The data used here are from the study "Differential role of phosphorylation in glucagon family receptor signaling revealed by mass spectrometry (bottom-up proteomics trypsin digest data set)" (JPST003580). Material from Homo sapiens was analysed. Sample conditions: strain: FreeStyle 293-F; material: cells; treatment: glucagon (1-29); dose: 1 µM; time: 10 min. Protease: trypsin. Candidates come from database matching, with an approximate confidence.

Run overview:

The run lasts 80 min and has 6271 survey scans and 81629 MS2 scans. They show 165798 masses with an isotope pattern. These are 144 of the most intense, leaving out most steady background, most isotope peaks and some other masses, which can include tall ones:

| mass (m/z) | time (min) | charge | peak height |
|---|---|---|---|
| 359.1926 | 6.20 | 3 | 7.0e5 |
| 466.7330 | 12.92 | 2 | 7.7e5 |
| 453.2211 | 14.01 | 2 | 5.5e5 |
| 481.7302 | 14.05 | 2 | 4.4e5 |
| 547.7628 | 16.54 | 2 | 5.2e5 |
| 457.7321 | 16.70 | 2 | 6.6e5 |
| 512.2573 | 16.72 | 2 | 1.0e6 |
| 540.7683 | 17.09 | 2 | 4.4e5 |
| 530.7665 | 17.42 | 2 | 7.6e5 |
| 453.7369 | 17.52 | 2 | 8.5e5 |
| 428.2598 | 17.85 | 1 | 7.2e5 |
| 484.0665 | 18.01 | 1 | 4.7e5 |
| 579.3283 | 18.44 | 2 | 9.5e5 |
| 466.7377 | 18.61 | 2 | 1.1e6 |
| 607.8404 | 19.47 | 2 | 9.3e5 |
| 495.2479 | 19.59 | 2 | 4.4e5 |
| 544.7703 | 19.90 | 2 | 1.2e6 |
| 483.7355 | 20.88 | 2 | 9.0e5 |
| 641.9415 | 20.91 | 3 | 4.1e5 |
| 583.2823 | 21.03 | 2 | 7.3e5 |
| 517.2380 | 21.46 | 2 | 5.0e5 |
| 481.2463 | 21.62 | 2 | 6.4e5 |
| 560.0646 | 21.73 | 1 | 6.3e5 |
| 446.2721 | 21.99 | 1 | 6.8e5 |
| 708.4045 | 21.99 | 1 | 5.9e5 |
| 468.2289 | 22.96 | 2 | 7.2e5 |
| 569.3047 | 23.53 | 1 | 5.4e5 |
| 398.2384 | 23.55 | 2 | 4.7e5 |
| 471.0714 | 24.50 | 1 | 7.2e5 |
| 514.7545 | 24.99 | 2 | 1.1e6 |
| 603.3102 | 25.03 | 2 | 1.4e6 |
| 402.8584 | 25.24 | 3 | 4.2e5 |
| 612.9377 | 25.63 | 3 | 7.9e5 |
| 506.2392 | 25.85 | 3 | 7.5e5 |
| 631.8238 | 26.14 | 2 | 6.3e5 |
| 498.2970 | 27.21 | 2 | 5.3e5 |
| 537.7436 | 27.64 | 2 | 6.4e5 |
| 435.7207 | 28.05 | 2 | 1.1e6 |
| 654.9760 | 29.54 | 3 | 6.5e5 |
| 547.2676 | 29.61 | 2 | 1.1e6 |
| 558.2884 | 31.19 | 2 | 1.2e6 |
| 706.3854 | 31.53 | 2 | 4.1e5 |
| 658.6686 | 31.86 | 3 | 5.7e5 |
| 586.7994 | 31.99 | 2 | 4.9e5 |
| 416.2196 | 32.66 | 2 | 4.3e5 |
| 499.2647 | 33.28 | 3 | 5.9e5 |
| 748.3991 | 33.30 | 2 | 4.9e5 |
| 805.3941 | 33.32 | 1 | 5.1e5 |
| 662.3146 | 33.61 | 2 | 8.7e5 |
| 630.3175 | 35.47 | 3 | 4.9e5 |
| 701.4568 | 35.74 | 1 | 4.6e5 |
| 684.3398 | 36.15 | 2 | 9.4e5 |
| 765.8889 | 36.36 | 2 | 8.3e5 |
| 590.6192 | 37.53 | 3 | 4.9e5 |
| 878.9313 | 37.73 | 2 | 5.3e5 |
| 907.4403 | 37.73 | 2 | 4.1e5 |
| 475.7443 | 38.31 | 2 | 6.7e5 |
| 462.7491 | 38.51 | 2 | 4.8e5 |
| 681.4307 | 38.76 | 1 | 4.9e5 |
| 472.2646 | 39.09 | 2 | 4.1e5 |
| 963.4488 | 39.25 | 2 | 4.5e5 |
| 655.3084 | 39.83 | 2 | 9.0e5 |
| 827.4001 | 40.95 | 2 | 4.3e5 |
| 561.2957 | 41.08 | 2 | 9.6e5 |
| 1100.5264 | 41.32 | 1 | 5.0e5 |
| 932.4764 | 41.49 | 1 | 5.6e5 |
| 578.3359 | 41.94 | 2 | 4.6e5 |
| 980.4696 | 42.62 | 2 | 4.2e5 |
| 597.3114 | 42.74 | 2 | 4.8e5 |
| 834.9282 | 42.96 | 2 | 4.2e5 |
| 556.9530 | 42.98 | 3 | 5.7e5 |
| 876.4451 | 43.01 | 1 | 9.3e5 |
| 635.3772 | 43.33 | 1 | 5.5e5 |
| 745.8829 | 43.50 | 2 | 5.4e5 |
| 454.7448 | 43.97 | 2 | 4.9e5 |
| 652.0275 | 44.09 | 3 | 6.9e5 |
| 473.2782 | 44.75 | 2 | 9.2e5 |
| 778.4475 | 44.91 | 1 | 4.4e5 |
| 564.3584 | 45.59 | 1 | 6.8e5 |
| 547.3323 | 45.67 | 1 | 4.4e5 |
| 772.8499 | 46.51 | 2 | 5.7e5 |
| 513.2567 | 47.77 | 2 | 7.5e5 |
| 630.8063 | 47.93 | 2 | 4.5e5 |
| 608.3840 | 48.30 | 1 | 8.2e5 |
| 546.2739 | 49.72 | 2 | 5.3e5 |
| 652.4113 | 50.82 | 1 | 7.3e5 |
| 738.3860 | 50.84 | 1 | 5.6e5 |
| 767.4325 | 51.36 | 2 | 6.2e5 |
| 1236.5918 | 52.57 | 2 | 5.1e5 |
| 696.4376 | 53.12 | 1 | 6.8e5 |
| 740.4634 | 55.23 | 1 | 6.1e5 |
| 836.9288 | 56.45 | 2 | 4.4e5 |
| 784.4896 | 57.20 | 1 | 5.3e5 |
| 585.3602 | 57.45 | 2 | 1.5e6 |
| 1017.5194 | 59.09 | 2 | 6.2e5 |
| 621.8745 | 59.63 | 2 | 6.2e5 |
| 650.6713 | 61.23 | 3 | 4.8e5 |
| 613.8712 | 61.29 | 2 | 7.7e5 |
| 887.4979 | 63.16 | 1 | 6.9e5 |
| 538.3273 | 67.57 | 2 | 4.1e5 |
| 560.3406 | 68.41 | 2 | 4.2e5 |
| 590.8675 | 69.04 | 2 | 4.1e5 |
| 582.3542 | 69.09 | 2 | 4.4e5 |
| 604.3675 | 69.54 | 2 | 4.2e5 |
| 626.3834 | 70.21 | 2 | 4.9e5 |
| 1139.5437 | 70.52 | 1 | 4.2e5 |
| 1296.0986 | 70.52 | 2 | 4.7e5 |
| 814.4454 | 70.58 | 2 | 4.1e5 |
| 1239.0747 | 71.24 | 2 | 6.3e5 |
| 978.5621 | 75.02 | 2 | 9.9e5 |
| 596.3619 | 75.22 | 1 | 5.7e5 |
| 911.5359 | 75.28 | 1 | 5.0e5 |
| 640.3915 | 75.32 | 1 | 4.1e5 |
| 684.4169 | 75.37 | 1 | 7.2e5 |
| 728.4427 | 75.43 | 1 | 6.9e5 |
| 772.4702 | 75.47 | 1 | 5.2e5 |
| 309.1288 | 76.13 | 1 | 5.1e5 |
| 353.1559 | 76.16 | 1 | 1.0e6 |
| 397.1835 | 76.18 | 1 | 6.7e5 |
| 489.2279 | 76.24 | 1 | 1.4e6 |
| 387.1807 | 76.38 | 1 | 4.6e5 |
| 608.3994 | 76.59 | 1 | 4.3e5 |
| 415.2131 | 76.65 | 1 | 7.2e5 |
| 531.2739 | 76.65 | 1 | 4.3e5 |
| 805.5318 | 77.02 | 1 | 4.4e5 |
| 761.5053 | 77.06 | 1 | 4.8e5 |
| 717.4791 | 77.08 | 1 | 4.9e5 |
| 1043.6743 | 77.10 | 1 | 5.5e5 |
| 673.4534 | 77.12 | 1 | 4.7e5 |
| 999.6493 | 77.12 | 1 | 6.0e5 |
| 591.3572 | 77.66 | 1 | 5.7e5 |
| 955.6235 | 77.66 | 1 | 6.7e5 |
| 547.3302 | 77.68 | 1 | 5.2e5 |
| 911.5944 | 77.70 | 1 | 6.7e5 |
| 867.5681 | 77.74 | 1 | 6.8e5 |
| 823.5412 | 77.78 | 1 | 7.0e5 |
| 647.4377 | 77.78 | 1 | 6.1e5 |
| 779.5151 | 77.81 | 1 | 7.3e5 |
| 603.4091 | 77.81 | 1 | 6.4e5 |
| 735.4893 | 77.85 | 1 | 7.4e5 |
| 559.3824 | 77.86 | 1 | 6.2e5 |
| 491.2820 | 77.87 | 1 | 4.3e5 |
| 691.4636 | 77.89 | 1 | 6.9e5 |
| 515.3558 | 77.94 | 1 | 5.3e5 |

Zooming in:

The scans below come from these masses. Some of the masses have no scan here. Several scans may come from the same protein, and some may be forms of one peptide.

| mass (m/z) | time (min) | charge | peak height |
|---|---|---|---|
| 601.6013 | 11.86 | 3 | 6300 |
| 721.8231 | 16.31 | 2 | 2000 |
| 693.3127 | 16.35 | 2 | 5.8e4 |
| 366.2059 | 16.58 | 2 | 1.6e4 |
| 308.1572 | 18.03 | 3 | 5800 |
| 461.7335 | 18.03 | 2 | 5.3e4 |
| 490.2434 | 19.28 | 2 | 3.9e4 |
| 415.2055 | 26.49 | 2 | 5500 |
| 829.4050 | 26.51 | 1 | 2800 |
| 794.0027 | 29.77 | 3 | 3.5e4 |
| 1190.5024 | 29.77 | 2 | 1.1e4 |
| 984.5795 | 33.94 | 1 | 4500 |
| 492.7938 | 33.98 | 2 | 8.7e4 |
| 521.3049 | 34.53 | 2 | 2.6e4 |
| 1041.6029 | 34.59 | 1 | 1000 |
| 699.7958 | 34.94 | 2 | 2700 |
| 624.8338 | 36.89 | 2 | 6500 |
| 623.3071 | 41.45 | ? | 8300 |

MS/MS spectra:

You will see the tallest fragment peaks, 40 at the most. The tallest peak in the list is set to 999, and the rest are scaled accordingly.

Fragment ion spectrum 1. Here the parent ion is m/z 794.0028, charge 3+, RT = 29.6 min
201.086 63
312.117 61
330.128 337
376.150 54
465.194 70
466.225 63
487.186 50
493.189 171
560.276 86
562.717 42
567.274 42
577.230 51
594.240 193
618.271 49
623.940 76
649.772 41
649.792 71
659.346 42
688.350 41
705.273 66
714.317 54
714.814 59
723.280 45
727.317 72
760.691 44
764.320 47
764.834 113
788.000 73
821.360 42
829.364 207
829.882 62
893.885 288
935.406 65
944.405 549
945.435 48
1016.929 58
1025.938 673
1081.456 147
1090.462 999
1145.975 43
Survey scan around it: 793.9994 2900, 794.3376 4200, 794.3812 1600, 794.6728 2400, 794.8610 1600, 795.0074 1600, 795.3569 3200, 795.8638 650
Peak labels: y4+ = 466.225; y5+ = 567.274; y11++ = 649.792; y12++ = 714.317; y13++ = 764.834; y14++ = 829.364; y15++ = 893.885; y16++ = 944.405; y17++ = 1025.938; y18++ = 1090.462; b2+ = 201.086; b3+ = 330.128; b4+ = 493.189; b5+ = 594.240; b6+ = 723.280; y16-H2O++ = 935.406; y17-H2O++ = 1016.929; y18-H2O++ = 1081.456; y19-H2O++ = 1145.975; b3-H2O+ = 312.117; b6-H2O+ = 705.273; a4+ = 465.194; precursor-H2O+++ = 788.000; y12++ isotope = 714.814
Peptide: AEEYTEETEEREESTTGFDK
Probability correct: 0.99
Close rivals: n/a
Protein: Thyroid hormone receptor-associated protein 3 (THRAP3, Q9Y2W1)

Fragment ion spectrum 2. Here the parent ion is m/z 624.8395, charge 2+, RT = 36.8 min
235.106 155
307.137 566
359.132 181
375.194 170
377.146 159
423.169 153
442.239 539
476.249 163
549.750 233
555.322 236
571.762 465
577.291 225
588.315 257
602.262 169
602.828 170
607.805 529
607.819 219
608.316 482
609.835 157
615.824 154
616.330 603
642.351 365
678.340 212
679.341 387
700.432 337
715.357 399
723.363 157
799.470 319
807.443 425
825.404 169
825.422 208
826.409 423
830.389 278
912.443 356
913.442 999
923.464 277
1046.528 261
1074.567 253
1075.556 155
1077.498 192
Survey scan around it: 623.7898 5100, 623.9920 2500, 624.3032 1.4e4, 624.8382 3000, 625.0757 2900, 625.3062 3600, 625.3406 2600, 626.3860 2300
Peak labels: y7+ = 807.443; b3+ = 442.239; b4+ = 555.322; b5+ = 642.351; b9+ = 1074.567; y9-NH3+ = 1075.556; precursor-H2O++ = 615.824; precursor-NH3++ = 616.330
Peptide: RID[Carbamidomethyl]ISPSTFR
Probability correct: 0.15
Close rivals: [Carbamidomethyl]-RIDISPSTFR (confidence 0.10)
Localization is not certain.
Protein: Thyroid hormone receptor-associated protein 3 (THRAP3, Q9Y2W1), if the peptide is right

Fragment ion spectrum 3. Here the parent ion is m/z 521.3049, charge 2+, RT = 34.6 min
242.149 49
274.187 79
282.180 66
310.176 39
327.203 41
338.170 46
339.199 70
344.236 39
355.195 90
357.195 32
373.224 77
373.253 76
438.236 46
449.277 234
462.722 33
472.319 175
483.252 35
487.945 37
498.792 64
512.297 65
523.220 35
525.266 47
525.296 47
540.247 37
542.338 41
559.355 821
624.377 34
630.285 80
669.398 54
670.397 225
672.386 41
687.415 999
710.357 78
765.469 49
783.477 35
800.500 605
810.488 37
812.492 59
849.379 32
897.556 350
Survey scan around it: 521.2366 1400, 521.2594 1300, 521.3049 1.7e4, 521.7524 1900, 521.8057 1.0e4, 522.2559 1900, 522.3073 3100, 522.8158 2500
Peak labels: y2+ = 274.187; y3+ = 373.253; y4+ = 472.319; y5+ = 559.355; y6+ = 687.415; y7+ = 800.500; y8+ = 897.556; y8++ = 449.277; b3+ = 355.195; b4+ = 483.252; y5-NH3+ = 542.338; y6-H2O+ = 669.398; y6-NH3+ = 670.397; y7-NH3+ = 783.477; a3+ = 327.203; precursor-H2O++ = 512.297; internal LQ = 242.149; internal PLQ = 339.199
Peptide: [Carbamidomethyl]-SPLQSVVVR
Probability correct: 0.85
Close rivals: n/a
Protein: Thyroid hormone receptor-associated protein 3 (THRAP3, Q9Y2W1)

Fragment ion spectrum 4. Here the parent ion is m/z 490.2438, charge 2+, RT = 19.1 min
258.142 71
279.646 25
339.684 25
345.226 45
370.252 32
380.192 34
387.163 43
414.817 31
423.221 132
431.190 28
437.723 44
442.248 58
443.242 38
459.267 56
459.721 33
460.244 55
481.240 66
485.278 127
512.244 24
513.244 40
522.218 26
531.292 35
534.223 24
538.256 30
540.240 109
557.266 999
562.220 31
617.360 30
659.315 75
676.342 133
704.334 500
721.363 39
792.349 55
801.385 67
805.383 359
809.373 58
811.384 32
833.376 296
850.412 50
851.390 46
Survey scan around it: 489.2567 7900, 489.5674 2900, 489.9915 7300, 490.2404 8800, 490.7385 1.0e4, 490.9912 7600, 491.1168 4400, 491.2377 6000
Peak labels: y3+ = 423.221; y4+ = 538.256; y6+ = 809.373; b3+ = 442.248; b4+ = 557.266; b5+ = 704.334; b6+ = 833.376; y2-H2O+ = 258.142; y6-NH3+ = 792.349; b4-NH3+ = 540.240; a5+ = 676.342; a6+ = 805.383; precursor-H2O++ = 481.240; internal RDD = 387.163
Peptide: [Carbamidomethyl]-LRDDFEK
Probability correct: 0.85
Close rivals: n/a
Protein: Thyroid hormone receptor-associated protein 3 (THRAP3, Q9Y2W1)

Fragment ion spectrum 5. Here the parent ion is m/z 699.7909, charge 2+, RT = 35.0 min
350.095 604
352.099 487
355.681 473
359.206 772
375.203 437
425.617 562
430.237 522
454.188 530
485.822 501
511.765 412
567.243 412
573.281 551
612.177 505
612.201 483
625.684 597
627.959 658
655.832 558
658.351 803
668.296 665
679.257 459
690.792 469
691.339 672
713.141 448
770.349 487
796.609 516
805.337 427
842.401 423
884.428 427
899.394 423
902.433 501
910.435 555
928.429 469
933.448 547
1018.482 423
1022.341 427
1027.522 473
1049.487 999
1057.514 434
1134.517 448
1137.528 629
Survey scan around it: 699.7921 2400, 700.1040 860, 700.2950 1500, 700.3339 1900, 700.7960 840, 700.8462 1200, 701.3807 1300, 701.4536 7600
Peak labels: y3+ = 359.206; y4+ = 430.237; y6+ = 658.351; y8+ = 902.433; y9+ = 1049.487; b3+ = 350.095; b5+ = 612.201; y8-H2O+ = 884.428; precursor-H2O++ = 690.792
Peptide: M[Oxidation]DSFDEDLARPS
Probability correct: 0.98
Close rivals: n/a
Protein: Thyroid hormone receptor-associated protein 3 (THRAP3, Q9Y2W1)

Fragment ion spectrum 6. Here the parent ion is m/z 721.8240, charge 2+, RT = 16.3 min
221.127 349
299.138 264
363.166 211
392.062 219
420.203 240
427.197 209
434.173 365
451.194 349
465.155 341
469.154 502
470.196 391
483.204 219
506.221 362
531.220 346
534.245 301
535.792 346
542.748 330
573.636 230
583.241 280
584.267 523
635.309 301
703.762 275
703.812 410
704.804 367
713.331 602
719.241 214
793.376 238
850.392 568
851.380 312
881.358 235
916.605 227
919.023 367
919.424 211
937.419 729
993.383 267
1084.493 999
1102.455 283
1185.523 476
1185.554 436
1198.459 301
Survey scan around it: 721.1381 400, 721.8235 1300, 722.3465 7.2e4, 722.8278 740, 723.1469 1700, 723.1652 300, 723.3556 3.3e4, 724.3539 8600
Peak labels: y3+ = 420.203; y5+ = 635.309; y7+ = 793.376; y8+ = 850.392; y9+ = 937.419; y10+ = 1084.493; y10++ = 542.748; y11+ = 1185.523; b4+ = 506.221; y9-H2O+ = 919.424; y10-NH3++ = 534.245; y11-H2O++ = 584.267
Peptide: EQTFSGGTSQD[Carbamidomethyl]TK
Probability correct: 0.70
Close rivals: n/a
Protein: Thyroid hormone receptor-associated protein 3 (THRAP3, Q9Y2W1), if the peptide is right

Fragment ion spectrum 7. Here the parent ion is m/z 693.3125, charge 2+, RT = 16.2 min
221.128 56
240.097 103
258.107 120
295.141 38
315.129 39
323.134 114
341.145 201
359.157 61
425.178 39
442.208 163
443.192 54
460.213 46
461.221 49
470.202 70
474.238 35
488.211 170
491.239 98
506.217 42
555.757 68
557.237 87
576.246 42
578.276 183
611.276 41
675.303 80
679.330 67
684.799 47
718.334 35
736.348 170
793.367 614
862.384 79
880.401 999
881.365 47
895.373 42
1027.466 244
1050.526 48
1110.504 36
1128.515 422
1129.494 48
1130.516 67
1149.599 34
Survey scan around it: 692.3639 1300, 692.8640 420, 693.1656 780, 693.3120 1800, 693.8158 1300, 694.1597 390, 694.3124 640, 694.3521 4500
Peak labels: y4+ = 491.239; y5+ = 578.276; y6+ = 679.330; y7+ = 736.348; y8+ = 793.367; y9+ = 880.401; y10+ = 1027.466; y11+ = 1128.515; b2+ = 258.107; b3+ = 359.157; b4+ = 506.217; b9+ = 895.373; y7-H2O+ = 718.334; y9-H2O+ = 862.384; y11-H2O+ = 1110.504; y11-H2O++ = 555.757; b2-H2O+ = 240.097; b3-H2O+ = 341.145; b4-H2O+ = 488.211; precursor-NH3++ = 684.799
Peptide: EQTFSGGTSQDTK
Probability correct: 0.99
Close rivals: n/a
Protein: Thyroid hormone receptor-associated protein 3 (THRAP3, Q9Y2W1)

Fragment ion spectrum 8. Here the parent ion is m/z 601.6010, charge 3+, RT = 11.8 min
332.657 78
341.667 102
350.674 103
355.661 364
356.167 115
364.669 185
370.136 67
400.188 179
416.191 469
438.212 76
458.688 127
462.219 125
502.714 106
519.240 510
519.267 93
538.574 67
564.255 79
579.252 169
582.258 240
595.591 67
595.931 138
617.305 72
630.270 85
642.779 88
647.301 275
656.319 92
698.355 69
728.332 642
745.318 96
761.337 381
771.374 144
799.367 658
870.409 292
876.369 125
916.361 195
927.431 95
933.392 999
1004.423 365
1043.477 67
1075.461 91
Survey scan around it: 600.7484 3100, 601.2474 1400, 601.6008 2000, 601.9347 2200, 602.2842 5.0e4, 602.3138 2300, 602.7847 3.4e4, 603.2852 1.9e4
Peak labels: y4+ = 462.219; y5+ = 519.240; y6+ = 647.301; y7+ = 761.337; y8+ = 876.369; y9+ = 933.392; y10+ = 1004.423; y10++ = 502.714; y11+ = 1075.461; b3+ = 416.191; b6+ = 728.332; b6++ = 364.669; b7+ = 799.367; b7++ = 400.188; b8+ = 870.409; b9+ = 927.431; b12++ = 642.779; y6-NH3+ = 630.270; y9-NH3+ = 916.361; y9-NH3++ = 458.688; b5-H2O+ = 582.258; b6-H2O++ = 355.661; a7+ = 771.374; precursor-H2O+++ = 595.591; precursor-NH3+++ = 595.931
Peptide: [Carbamidomethyl]-DSRPSQAAGDNQGDEAK
Probability correct: 0.70
Close rivals: n/a
Protein: Thyroid hormone receptor-associated protein 3 (THRAP3, Q9Y2W1), if the peptide is right

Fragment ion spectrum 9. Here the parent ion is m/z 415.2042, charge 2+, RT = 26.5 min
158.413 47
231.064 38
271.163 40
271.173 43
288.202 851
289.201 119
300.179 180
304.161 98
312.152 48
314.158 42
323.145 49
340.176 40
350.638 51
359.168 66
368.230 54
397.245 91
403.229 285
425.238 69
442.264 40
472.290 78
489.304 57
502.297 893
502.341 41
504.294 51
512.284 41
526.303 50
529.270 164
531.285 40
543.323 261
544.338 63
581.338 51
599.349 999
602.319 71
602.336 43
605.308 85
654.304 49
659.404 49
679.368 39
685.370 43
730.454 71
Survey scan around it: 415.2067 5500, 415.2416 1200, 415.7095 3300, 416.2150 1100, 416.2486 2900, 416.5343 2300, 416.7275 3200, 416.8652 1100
Peak labels: y2+ = 288.202; y3+ = 403.229; y4+ = 502.297; y5+ = 599.349; y5++ = 300.179; b2+ = 231.064; y2-NH3+ = 271.173; y5-H2O+ = 581.338; internal PVDL = 425.238
Peptide: DDPVDLR
Probability correct: 0.95
Close rivals: n/a
Protein: Thyroid hormone receptor-associated protein 3 (THRAP3, Q9Y2W1)

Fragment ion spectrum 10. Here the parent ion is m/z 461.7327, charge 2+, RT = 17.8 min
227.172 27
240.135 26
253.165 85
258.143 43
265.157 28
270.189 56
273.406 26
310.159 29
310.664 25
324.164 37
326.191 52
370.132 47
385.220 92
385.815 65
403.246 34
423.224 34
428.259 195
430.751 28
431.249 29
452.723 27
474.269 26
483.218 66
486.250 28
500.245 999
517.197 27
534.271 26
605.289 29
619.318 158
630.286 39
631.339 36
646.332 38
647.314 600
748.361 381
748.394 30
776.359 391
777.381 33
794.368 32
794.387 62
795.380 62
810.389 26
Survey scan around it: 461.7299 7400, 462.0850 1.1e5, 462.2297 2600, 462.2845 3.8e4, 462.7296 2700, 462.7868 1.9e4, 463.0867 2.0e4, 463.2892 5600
Against scan 4, the neutral mass is about 57.02 Da lighter. Recurring here: scan 4's y3+. Shifted by that mass: that scan's b3+ to 385.220, b4+ to 500.245, b5+ to 647.314, b6+ to 776.359.
Peak labels: y3+ = 423.224; b2+ = 270.189; b3+ = 385.220; b4+ = 500.245; b5+ = 647.314; b5++ = 324.164; b6+ = 776.359; y2-H2O+ = 258.143; b2-NH3+ = 253.165; b4-NH3+ = 483.218; b5-NH3+ = 630.286; a5+ = 619.318; a6+ = 748.361
Peptide: LRDDFEK
Probability correct: 0.98
Close rivals: n/a
Protein: Thyroid hormone receptor-associated protein 3 (THRAP3, Q9Y2W1)

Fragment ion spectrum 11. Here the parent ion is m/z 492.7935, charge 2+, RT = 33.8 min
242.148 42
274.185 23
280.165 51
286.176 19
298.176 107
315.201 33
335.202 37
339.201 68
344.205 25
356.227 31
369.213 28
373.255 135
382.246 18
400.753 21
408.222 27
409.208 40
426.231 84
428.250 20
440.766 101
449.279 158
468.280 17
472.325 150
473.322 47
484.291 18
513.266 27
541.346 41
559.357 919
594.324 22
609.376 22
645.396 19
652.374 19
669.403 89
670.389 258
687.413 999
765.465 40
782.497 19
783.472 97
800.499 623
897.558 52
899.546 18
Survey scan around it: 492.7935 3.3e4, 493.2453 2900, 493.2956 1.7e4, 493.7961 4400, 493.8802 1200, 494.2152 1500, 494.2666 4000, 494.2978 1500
Compared with scan 3, the neutral mass is about 57.02 Da lighter. Shared peaks include scan 3's y2+, y3+, y4+, y5+, y6+, y7+, y8+ and y8++. Moved by the same mass: scan 3's b3+ to 298.176, b4+ to 426.231.
Peak labels: y2+ = 274.185; y3+ = 373.255; y4+ = 472.325; y5+ = 559.357; y6+ = 687.413; y7+ = 800.499; y7++ = 400.753; y8+ = 897.558; y8++ = 449.279; b3+ = 298.176; b4+ = 426.231; b5+ = 513.266; y3-NH3+ = 356.227; y5-H2O+ = 541.346; y6-H2O+ = 669.403; y6-NH3+ = 670.389; y6-H2O++ = 335.202; y7-NH3+ = 783.472; y8-NH3++ = 440.766; b3-H2O+ = 280.165; b4-H2O+ = 408.222; b4-NH3+ = 409.208; b6-H2O+ = 594.324; internal LQ = 242.148; internal SVV = 286.176; internal PLQ = 339.201; internal LQSV = 428.250
Peptide: SPLQSVVVR
Probability correct: 0.99
Close rivals: n/a
Protein: Thyroid hormone receptor-associated protein 3 (THRAP3, Q9Y2W1)

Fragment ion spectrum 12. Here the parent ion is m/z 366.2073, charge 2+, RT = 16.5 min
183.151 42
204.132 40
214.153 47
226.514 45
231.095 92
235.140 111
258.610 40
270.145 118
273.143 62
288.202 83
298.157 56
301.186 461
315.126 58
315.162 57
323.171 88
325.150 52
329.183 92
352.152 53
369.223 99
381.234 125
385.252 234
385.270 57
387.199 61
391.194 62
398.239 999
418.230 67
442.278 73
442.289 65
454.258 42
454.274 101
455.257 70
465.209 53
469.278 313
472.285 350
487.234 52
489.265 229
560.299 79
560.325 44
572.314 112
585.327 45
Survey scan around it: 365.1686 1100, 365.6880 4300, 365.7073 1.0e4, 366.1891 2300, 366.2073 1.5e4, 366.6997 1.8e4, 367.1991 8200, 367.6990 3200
Peak labels: y2+ = 204.132; y3+ = 301.186; y4+ = 398.239; y5+ = 469.278; y5++ = 235.140; internal APPG = 323.171
Peptide: VYAPPGK
Probability correct: 0.90
Close rivals: n/a
Protein: Thyroid hormone receptor-associated protein 3 (THRAP3, Q9Y2W1)

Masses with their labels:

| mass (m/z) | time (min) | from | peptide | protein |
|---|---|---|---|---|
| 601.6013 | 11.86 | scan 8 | [Carbamidomethyl]-DSRPSQAAGDNQGDEAK (uncertain) | THRAP3, if the peptide is right |
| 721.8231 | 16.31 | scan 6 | EQTFSGGTSQD[Carbamidomethyl]TK (uncertain) | THRAP3, if the peptide is right |
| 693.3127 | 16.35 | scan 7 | EQTFSGGTSQDTK | THRAP3 |
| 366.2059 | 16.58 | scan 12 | VYAPPGK | THRAP3 |
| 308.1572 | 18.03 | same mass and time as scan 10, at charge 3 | LRDDFEK | THRAP3 |
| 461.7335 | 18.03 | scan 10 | LRDDFEK | THRAP3 |
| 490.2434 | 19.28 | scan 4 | [Carbamidomethyl]-LRDDFEK | THRAP3 |
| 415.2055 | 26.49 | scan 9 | DDPVDLR | THRAP3 |
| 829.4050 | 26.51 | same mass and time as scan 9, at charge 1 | DDPVDLR | THRAP3 |
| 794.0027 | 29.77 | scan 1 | AEEYTEETEEREESTTGFDK | THRAP3 |
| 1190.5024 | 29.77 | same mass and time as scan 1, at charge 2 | AEEYTEETEEREESTTGFDK | THRAP3 |
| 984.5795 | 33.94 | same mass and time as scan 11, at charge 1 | SPLQSVVVR | THRAP3 |
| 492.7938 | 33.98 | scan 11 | SPLQSVVVR | THRAP3 |
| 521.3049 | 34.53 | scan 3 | [Carbamidomethyl]-SPLQSVVVR | THRAP3 |
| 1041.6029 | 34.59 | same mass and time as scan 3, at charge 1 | [Carbamidomethyl]-SPLQSVVVR | THRAP3 |
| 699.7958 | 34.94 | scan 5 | M[Oxidation]DSFDEDLARPS | THRAP3 |
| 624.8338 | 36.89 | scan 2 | RID[Carbamidomethyl]ISPSTFR (only a guess) | THRAP3, if the peptide is right |
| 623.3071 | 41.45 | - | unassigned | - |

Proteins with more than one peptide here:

- Scans 1, 3, 4, 5, 7, 9, 10, 11 and 12: 7 peptides of Thyroid hormone receptor-associated protein 3 (THRAP3, Q9Y2W1). These scans cover residues 203-215, 253-261, 414-420, 475-481, 573-584, 712-718 and 792-811 of its 955 residues. Scans 2, 6 and 8 may belong here too.